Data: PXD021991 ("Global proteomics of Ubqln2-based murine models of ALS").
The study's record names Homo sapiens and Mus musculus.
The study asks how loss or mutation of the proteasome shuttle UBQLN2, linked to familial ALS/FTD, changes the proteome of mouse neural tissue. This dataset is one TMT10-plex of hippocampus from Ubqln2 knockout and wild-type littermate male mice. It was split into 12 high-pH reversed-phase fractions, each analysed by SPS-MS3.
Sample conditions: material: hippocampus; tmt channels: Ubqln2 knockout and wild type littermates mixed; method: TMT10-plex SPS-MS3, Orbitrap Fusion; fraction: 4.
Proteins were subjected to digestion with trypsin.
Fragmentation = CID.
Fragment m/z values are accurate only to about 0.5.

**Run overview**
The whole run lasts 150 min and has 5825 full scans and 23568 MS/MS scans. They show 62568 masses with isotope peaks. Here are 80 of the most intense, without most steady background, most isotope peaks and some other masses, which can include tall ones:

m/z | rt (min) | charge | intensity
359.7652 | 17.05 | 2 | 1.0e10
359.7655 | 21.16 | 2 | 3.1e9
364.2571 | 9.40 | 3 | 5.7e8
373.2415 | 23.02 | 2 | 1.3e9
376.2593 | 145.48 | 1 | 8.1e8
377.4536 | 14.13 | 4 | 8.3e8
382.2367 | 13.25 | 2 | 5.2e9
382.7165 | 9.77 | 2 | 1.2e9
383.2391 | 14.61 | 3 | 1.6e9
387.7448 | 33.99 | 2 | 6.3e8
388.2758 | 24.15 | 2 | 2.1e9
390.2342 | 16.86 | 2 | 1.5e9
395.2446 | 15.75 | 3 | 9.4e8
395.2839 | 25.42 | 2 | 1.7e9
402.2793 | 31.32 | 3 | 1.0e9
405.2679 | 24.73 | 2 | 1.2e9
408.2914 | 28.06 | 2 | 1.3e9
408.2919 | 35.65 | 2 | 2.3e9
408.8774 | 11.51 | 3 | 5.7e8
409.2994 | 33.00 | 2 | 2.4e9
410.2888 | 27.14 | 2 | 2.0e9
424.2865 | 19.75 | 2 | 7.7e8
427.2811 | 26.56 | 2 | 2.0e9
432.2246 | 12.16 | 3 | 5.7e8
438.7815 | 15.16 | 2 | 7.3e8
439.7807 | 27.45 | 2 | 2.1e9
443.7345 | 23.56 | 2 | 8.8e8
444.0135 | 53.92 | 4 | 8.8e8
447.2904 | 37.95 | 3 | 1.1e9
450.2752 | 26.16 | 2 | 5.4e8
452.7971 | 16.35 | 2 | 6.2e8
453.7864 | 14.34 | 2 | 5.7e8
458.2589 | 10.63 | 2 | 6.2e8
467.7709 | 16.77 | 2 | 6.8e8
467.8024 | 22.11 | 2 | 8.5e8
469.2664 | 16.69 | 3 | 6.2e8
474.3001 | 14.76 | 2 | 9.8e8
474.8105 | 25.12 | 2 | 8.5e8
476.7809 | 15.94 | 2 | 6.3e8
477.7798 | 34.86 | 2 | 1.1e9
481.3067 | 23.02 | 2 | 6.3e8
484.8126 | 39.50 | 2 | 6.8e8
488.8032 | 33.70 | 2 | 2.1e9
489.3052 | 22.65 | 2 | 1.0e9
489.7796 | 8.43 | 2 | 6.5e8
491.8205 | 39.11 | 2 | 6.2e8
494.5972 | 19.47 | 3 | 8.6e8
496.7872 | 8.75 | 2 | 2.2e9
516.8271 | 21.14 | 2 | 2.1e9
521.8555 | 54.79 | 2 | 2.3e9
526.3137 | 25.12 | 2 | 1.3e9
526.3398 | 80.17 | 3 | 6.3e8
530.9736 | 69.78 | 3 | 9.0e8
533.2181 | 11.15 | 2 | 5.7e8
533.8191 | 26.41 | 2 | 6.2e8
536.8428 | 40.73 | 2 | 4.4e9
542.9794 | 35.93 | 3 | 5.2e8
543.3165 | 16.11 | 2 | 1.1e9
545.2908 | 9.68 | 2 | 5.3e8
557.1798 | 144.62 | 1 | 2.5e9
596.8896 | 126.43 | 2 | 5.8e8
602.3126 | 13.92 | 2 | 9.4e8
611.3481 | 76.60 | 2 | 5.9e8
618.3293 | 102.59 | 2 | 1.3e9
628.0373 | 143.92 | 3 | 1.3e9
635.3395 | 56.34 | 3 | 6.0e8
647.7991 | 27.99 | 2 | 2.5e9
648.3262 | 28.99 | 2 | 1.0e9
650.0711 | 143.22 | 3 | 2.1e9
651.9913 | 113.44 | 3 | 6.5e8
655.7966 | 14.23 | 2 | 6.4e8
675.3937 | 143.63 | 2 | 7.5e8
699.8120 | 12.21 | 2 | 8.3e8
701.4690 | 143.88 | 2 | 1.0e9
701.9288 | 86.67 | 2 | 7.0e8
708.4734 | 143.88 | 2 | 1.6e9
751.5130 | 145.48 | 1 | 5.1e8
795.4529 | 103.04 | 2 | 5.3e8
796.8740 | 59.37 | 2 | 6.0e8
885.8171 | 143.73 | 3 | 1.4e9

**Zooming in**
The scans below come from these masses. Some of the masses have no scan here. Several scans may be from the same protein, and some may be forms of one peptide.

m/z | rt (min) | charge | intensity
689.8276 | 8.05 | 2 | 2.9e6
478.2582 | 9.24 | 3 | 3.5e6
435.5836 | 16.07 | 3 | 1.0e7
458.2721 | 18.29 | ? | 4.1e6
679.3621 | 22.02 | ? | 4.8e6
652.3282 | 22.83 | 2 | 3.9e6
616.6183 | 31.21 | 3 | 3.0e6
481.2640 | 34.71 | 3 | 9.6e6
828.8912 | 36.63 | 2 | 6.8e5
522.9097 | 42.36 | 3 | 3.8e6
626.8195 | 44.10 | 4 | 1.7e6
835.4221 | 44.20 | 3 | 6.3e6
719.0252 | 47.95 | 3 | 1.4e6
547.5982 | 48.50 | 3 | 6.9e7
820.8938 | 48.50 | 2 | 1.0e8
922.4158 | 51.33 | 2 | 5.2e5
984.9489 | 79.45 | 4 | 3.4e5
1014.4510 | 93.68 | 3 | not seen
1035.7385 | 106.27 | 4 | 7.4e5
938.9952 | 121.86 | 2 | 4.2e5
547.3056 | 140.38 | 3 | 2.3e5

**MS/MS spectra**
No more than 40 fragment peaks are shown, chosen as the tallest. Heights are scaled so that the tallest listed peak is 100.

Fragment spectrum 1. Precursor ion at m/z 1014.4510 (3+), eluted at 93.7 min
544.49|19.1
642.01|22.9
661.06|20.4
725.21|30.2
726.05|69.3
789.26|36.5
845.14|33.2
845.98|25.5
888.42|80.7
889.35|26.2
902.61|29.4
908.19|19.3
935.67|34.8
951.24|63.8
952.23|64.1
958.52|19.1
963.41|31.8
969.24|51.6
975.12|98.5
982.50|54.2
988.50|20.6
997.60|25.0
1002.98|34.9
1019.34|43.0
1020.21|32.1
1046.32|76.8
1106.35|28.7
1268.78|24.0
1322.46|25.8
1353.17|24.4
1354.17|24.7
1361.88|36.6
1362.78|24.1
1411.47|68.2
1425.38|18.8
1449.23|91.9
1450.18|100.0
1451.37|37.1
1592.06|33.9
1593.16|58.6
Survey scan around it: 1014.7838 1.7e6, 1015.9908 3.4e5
Top candidate: [+229.1629]-DSDLEVMSSQQPAANC[+57.0215]QPSC[+57.0215]TGEVTT
P(correct): 0.90
Explained peaks:
ion	m/z
b5+	789.26
b14++	845.14
b6+	888.42
b6+ isotope	889.35
y9+	951.24
b7+	1019.34
b7+ isotope	1020.21
b17++	1046.32
b8+	1106.35
b21++	1268.78
b23++	1361.88
b24++	1411.47

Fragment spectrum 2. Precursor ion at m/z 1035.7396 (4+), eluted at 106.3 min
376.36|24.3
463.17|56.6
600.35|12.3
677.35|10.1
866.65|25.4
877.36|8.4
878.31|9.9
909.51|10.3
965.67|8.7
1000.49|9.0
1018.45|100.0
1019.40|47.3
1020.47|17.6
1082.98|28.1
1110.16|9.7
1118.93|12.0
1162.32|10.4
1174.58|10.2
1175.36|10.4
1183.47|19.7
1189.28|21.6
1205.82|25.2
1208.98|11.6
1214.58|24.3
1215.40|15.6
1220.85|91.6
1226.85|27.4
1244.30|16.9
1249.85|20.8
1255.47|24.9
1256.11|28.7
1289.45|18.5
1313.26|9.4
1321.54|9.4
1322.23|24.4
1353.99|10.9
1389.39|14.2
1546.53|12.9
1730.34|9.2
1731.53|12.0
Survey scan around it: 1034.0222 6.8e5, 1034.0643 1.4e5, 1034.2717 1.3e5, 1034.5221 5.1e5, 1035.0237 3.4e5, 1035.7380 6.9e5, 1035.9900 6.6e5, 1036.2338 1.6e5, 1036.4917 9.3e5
Top candidate: [+229.1629]-SLQDDTEPENGSDISSAENEQTEADQATAAETLSK[+229.1629]
P(correct): 0.90
Explained peaks:
ion	m/z
y1+	376.36
y2+	463.17
y4+	677.35
y6+	877.36
b15++	909.51
b7-H2O+	1000.49
b7+ or y17++	1018.45
y18++	1082.98
y19++	1118.93
y20++	1162.32
b20++	1174.58
y21++	1205.82
b9+	1244.30
b22++	1289.45
b23++ or y24-H2O++	1353.99
b24++	1389.39
b27++ or y13-NH3+	1546.53

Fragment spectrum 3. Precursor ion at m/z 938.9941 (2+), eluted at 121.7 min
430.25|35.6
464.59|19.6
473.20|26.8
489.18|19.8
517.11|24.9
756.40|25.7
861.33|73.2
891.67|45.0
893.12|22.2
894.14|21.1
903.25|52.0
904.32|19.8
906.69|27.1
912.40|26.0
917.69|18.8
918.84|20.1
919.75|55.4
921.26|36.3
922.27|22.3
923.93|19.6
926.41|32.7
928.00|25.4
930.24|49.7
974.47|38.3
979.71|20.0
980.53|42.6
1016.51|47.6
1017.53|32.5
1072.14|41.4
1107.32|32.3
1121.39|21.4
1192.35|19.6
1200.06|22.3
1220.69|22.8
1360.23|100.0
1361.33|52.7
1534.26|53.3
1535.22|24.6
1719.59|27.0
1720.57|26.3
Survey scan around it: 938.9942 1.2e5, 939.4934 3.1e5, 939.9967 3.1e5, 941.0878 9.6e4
Top candidate: [+229.1629]-LSSPAAFLPAC[+57.0215]SSPSR
P(correct): 0.90
Explained peaks:
ion	m/z
b2+	430.25
a3+	489.18
b3+	517.11
b6+	756.40
y8+	861.33
b7+	903.25
b7+ isotope	904.32
precursor-H2O++	930.24
y9+	974.47
b8+	1016.51
b8+ isotope	1017.53
y10+	1121.39
y11+	1192.35

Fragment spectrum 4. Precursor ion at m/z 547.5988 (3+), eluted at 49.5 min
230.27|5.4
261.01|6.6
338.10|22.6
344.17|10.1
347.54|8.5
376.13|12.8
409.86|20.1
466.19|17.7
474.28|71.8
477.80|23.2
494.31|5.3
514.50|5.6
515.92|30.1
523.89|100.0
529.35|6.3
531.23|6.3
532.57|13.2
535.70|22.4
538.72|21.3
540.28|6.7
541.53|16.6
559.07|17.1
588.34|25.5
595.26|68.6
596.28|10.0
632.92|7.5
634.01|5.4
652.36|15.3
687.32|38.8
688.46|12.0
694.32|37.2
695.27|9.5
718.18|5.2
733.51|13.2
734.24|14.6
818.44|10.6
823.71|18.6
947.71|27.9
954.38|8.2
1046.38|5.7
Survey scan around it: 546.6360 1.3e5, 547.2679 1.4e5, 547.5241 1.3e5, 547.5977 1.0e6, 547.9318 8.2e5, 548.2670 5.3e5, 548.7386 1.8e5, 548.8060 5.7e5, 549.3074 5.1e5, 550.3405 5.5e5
Top candidate: [+229.1629]-EEAQMEVEQYR
P(correct): 0.99
Explained peaks:
ion	m/z
y2+	338.10
b4++	344.17
y5++	347.54
b5++	409.86
y3+	466.19
b6++	474.28
y7++	477.80
b7++	523.89
a3+	531.23
b3+	559.07
b8++	588.34
y4+	595.26
y4+ isotope	596.28
y10-H2O++	632.92
b9++	652.36
b4+	687.32
b4+ isotope	688.46
y5+	694.32
y5+ isotope	695.27
b10++	734.24
b5+	818.44
y7+	954.38
b7+	1046.38

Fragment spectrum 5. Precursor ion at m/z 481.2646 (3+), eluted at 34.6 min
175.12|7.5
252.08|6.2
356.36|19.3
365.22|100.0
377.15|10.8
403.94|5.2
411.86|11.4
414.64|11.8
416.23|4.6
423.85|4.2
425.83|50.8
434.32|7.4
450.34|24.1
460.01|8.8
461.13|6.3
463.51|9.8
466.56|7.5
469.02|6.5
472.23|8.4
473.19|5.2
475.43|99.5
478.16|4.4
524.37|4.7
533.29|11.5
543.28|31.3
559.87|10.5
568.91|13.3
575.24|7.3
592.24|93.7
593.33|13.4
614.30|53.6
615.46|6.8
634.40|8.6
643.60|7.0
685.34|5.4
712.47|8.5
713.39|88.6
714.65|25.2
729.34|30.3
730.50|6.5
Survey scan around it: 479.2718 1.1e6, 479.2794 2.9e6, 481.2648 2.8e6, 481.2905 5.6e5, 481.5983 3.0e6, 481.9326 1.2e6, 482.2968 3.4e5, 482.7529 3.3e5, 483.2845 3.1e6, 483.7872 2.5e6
Top candidate: [+229.1629]-AIEAVHNTAMR
P(correct): 0.99
Explained peaks:
ion	m/z
y1+	175.12
y6-H2O++	356.36
y6++	365.22
y3+	377.15
y7++	414.64
b6++	425.83
y8++	450.34
precursor-H2O+++	475.43
y4+	478.16
b8-H2O++	524.37
b8++	533.29
b3+	543.28
b9-H2O++	559.87
b9++	568.91
y5-NH3+	575.24
y5+	592.24
y5+ isotope	593.33
b4+	614.30
b4+ isotope	615.46
b10++	634.40
b5+	713.39
y6+	729.34
y6+ isotope	730.50

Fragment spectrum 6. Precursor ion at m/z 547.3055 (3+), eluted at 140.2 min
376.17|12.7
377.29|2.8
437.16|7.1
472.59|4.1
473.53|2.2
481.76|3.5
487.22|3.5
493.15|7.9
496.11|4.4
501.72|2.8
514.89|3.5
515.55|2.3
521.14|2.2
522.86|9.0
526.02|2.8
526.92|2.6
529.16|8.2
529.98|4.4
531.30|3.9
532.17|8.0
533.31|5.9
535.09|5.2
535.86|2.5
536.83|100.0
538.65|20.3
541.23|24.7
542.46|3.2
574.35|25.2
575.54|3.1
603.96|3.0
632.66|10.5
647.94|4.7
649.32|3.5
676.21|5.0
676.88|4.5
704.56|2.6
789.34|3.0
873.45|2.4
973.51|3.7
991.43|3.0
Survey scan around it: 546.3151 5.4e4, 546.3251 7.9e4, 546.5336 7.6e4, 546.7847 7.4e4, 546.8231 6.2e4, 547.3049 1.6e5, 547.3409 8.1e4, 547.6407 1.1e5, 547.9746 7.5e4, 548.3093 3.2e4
Top candidate: [+229.1629]-GILYIDSVGFNGR
P(correct): 0.90
Explained peaks:
ion	m/z
y4+	493.15
y5-H2O+	532.17
b8-H2O++	536.83
precursor-H2O+++	541.23
b9++	574.35
b10++	647.94
y6+	649.32
b5+	789.34
b7-H2O+	973.51
b7+	991.43

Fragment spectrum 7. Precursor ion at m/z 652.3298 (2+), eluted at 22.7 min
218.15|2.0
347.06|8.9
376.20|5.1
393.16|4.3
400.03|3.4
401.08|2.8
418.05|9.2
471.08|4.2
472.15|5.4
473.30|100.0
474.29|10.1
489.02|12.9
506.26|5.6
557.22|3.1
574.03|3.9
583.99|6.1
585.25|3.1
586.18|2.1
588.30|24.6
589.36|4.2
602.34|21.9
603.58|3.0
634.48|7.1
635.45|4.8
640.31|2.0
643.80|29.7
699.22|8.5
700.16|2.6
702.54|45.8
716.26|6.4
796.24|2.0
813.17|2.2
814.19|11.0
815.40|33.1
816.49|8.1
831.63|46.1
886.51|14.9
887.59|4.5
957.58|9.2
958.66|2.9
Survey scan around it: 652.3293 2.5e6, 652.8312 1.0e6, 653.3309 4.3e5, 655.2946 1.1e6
Top candidate: C[+57.0215]GEAALNDPK[+229.1629]
P(correct): 0.99
Explained peaks:
ion	m/z
b2+	218.15
b3+	347.06
y1+	376.20
b4-H2O+	400.03
b4+	418.05
b5-H2O+	471.08
b5-NH3+	472.15
y2+	473.30
y2+ isotope	474.29
b5+	489.02
y3+	588.30
y3+ isotope	589.36
b6+	602.34
b7-NH3+	699.22
b7-NH3+ isotope	700.16
y4+	702.54
b7+	716.26
b8-NH3+	814.19
y5+	815.40
y5+ isotope	816.49
y6+	886.51
y6+ isotope	887.59
y7+	957.58
y7+ isotope	958.66

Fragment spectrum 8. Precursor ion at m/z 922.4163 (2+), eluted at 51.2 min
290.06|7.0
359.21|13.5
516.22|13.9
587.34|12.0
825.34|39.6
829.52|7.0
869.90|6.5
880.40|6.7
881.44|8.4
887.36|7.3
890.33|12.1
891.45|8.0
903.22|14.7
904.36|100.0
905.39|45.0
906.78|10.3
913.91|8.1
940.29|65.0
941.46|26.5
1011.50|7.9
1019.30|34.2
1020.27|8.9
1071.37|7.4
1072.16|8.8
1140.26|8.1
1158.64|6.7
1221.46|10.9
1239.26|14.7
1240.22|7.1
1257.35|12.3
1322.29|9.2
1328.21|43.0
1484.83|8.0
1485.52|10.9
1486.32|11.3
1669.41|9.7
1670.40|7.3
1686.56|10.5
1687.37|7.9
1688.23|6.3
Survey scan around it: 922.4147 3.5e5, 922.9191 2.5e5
Top candidate: [+229.1629]-EYTSDDMSVAPEDR
P(correct): 0.99
Explained peaks:
ion	m/z
y2+	290.06
b1+	359.21
y4+	516.22
y5+	587.34
b5+	825.34
y8-NH3+	887.36
y8+	904.36
y8+ isotope	905.39
b6+	940.29
b6+ isotope	941.46
y9+	1019.30
y9+ isotope	1020.27
b7+	1071.37
b8-H2O+	1140.26
b8+	1158.64
y11+	1221.46
b9-H2O+	1239.26
b9-H2O+ isotope	1240.22
b9+	1257.35
y12+	1322.29
b10+	1328.21
y13+	1485.52
y13+ isotope	1486.32
b13+	1669.41
b13+ isotope	1670.40

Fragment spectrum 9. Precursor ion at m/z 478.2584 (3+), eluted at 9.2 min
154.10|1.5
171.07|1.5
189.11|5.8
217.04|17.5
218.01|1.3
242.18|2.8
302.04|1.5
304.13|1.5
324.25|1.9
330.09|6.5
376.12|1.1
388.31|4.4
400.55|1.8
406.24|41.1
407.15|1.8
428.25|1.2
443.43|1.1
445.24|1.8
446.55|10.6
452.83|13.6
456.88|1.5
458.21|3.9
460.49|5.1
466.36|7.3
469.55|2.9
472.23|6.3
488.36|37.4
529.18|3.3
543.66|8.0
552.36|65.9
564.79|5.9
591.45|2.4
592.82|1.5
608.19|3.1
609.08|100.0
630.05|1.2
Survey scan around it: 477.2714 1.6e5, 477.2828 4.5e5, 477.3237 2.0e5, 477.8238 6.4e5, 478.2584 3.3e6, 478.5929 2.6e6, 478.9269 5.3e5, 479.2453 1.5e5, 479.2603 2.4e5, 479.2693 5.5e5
Top candidate: SEIQAEQDRK[+229.1629]
P(correct): 0.99
Explained peaks:
ion	m/z
b2+	217.04
b3+	330.09
y4++	388.31
y8+++	406.24
y5++	452.83
b4+	458.21
y6++	488.36
y7-H2O++ or y7-NH3++	543.66
y7++	552.36
y8++	609.08

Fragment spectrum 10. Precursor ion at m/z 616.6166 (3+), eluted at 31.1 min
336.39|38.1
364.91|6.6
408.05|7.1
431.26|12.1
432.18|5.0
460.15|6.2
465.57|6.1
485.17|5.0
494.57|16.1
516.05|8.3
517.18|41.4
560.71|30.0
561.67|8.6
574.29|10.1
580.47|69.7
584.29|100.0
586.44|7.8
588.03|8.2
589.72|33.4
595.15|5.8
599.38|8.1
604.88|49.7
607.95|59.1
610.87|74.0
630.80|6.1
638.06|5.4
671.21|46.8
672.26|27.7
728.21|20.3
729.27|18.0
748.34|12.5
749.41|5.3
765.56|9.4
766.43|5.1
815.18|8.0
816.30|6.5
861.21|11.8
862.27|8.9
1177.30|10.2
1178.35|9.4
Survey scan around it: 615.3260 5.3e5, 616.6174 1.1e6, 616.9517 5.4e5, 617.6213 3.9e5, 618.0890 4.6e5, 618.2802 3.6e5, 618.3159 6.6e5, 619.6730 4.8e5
Top candidate: [+229.1629]-EGDC[+57.0215]GLGDSGPPGTSGR
P(correct): 0.90
Explained peaks:
ion	m/z
y7++	336.39
y8++	364.91
y9++	408.05
b6++	431.26
y5-NH3+	460.15
y10++	465.57
y11-H2O++	485.17
y11++	494.57
b8++	517.18
b9++	560.71
y6+	574.29
b10-H2O++	580.47
b10++	589.72
precursor-H2O+++	610.87
y7+	671.21
y8+	728.21
b5+	748.34
b5+ isotope	749.41
b14++	765.56
y9+	815.18
b6+	861.21
b10+	1177.30
b10+ isotope	1178.35

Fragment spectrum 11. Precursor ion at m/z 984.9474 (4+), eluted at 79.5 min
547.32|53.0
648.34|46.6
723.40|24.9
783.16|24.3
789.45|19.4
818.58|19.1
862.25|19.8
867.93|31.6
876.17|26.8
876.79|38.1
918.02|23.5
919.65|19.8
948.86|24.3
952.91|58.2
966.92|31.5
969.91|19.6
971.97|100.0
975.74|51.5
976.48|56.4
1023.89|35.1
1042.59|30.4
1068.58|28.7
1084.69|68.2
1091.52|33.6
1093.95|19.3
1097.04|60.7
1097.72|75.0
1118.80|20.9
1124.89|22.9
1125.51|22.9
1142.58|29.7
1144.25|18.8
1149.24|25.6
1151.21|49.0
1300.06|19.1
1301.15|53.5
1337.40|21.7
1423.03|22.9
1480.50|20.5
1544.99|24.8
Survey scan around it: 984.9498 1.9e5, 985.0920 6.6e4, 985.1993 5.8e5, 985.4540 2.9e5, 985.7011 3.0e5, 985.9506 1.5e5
Top candidate: [+229.1629]-GGTMTDLDEQDDESMETTGK[+229.1629]DEDENSTGNK[+229.1629]
P(correct): 0.90
Explained peaks:
ion	m/z
y3+	547.32
y4+	648.34
b18-H2O++	1084.69
b18++	1093.95
y17++	1151.21
y10+	1337.40
b22++	1423.03
b23++	1480.50
b24++	1544.99

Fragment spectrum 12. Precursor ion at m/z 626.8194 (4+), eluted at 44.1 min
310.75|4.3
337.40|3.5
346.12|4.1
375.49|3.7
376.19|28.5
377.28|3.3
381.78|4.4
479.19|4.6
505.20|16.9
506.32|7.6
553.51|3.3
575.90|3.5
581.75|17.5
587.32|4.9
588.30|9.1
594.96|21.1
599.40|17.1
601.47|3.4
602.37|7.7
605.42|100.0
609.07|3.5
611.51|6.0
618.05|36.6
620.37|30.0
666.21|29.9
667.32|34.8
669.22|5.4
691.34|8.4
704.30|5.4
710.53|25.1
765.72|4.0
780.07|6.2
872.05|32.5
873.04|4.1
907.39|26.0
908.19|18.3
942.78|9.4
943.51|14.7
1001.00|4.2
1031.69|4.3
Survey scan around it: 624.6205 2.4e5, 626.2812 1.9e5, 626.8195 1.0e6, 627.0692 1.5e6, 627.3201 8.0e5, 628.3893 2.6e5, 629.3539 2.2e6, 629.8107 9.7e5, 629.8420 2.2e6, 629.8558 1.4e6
Top candidate: [+229.1629]-IEESGTEEARPEGQAADEK[+229.1629]
P(correct): 0.99
Explained peaks:
ion	m/z
y3++	310.75
y4++	346.12
y1+	376.19
y1+ isotope	377.28
y5++	381.78
y2+	505.20
y2+ isotope	506.32
b9++	588.30
b3+	601.47
y3-H2O+	602.37
y3+	620.37
b10++	666.21
y4+	691.34
b14++	872.05
b15++	907.39
b16++	942.78

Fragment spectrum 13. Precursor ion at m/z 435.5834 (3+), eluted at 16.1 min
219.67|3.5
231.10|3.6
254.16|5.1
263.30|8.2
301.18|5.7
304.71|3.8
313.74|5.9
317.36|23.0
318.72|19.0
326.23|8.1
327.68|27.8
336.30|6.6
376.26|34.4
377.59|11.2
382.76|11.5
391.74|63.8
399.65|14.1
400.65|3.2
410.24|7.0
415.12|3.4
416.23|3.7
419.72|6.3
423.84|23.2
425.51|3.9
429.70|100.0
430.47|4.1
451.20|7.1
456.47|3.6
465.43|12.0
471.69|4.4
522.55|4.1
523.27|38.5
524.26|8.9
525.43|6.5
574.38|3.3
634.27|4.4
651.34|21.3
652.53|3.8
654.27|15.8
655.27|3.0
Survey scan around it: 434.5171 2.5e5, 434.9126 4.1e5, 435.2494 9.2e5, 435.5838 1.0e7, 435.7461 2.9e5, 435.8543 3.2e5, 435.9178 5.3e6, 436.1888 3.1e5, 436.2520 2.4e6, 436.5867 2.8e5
Top candidate: [+229.1629]-AHSEQFK[+229.1629]
P(correct): 0.99
Explained peaks:
ion	m/z
b3++	263.30
b1+	301.18
b4-H2O++	318.72
y3++	326.23
b4++	327.68
y1+	376.26
b5-H2O++	382.76
b5++	391.74
a2+	410.24
precursor-H2O+++	429.70
b6++	465.43
y2+	523.27
y2+ isotope	524.26
y3+	651.34
y3+ isotope	652.53
b4+	654.27
b4+ isotope	655.27

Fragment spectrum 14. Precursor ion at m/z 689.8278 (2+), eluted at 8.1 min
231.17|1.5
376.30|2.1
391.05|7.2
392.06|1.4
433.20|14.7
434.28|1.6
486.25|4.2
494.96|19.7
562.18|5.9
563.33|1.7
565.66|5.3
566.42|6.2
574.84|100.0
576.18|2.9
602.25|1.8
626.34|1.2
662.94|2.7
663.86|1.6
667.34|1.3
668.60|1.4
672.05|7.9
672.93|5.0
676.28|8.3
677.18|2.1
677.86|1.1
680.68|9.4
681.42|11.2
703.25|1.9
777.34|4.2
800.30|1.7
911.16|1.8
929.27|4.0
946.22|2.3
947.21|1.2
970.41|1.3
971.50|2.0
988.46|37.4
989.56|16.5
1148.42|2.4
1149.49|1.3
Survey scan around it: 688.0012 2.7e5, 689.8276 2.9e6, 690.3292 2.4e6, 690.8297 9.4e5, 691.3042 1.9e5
Top candidate: TEC[+57.0215]PNTNEGK[+229.1629]
P(correct): 0.99
Explained peaks:
ion	m/z
y1+	376.30
b3+	391.05
b3+ isotope	392.06
y2+	433.20
y2+ isotope	434.28
y7++	494.96
y3+	562.18
y3+ isotope	563.33
y8-H2O++	565.66
y8++	574.84
y4+	676.28
y4+ isotope	677.18
precursor-H2O++	680.68
y5+	777.34
b8-NH3+	929.27
b8+	946.22
b8+ isotope	947.21
y7-H2O+	970.41
y7+	988.46
y7+ isotope	989.56
y8+	1148.42
y8+ isotope	1149.49

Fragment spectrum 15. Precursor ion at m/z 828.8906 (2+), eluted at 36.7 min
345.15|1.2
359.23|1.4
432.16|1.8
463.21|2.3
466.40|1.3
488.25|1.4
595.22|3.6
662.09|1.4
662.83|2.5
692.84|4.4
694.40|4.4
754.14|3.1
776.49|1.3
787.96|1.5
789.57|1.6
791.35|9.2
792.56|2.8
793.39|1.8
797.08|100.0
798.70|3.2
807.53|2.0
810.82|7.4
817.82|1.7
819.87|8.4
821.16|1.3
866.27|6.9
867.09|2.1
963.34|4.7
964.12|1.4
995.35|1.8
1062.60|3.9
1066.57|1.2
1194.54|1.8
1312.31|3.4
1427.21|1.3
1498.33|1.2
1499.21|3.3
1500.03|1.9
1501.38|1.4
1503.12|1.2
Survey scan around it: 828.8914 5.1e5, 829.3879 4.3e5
Relative to scan 4, the neutral mass is about 15.99 Da heavier. Shared peaks include scan 4's y4+ and y5+. Shifted by that mass: scan 4's b7+ to 1062.60.
Top candidate: [+229.1629]-EEAQM[+15.9949]EVEQYR
P(correct): 0.90
Explained peaks:
ion	m/z
y4+	595.22
y5+	694.40
precursor-H2O++	819.87
b6+	963.34
b7+	1062.60

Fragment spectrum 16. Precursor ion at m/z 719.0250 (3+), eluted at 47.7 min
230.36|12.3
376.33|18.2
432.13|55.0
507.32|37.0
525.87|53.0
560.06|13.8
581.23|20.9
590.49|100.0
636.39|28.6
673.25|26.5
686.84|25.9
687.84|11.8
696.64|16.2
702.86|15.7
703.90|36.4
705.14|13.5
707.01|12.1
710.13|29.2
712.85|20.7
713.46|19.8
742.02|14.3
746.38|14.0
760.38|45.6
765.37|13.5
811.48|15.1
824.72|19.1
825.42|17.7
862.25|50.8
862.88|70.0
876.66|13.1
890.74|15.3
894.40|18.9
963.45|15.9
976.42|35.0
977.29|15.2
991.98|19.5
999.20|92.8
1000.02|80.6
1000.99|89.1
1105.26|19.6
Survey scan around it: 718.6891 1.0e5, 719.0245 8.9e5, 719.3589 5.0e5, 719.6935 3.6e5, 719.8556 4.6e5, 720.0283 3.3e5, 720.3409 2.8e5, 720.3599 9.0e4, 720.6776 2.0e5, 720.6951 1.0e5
Top candidate: [+229.1629]-SN[+0.9840]GALSSEEREEEMK[+229.1629]
P(correct): 0.95
Explained peaks:
ion	m/z
y1+	376.33
b2+	432.13
y2+	507.32
y6++	525.87
b4+	560.06
y7-H2O++	581.23
y7++	590.49
y3+	636.39
b5+	673.25
b11-H2O++	686.84
y10++	742.02
b6+ or b12++	760.38
y4+	765.37
b13++ or y12-H2O++	824.72
y13++	862.88
b14++	890.74
y5+	894.40
b8+	976.42
b8+ isotope	977.29

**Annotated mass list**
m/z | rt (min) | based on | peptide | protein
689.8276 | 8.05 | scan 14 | TEC[+57.0215]PNTNEGK[+229.1629] | Immt
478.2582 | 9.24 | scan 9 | SEIQAEQDRK[+229.1629] | Immt
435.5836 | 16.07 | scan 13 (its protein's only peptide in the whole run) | [+229.1629]-AHSEQFK[+229.1629] | Tbc1d8b (rests on one peptide)
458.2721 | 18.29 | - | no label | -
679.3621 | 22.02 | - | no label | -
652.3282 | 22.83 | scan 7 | C[+57.0215]GEAALNDPK[+229.1629] | Cul1
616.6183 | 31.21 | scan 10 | [+229.1629]-EGDC[+57.0215]GLGDSGPPGTSGR | Cpd
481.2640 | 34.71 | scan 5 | [+229.1629]-AIEAVHNTAMR | Nckipsd
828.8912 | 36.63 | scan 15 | [+229.1629]-EEAQM[+15.9949]EVEQYR | Atp6v1g2
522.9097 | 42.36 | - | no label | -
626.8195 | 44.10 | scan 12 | [+229.1629]-IEESGTEEARPEGQAADEK[+229.1629] | Smarcc2
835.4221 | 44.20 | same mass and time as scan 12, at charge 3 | [+229.1629]-IEESGTEEARPEGQAADEK[+229.1629] | Smarcc2
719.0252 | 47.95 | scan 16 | [+229.1629]-SN[+0.9840]GALSSEEREEEMK[+229.1629] | Erc1
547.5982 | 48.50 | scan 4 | [+229.1629]-EEAQMEVEQYR | Atp6v1g2
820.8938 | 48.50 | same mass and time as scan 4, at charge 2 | [+229.1629]-EEAQMEVEQYR | Atp6v1g2
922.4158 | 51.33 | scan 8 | [+229.1629]-EYTSDDMSVAPEDR | Arfgef1
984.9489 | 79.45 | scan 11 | [+229.1629]-GGTMTDLDEQDDESMETTGK[+229.1629]DEDENSTGNK[+229.1629] | Smarcc2
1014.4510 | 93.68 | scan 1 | [+229.1629]-DSDLEVMSSQQPAANC[+57.0215]QPSC[+57.0215]TGEVTT | C2cd5
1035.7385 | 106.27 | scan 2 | [+229.1629]-SLQDDTEPENGSDISSAENEQTEADQATAAETLSK[+229.1629] | Arfgef1
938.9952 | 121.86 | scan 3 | [+229.1629]-LSSPAAFLPAC[+57.0215]SSPSR | C2cd5
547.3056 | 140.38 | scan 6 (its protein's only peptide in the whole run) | [+229.1629]-GILYIDSVGFNGR | Pank2 (rests on one peptide)

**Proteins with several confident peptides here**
- Scans 1 and 3: 2 peptides of C2 domain-containing protein 5 (C2cd5, Q7TPS5). These scans cover residues 248-263 and 991-1016 of its 1016 residues.
- Scans 2 and 8: 2 peptides of Brefeldin A-inhibited guanine nucleotide-exchange protein 1 (Arfgef1, G3X9K3). These scans cover residues 275-309 and 1360-1373 of its 1846 residues.
- Scans 9 and 14: 2 peptides of MICOS complex subunit Mic60 (Immt, Q8CAQ8). These scans cover residues 170-179 and 457-466 of its 757 residues.
- Scans 11 and 12: 2 peptides of SWI/SNF complex subunit SMARCC2 (Smarcc2, Q6PDG5). These scans cover residues 374-403 and 751-769 of its 1213 residues.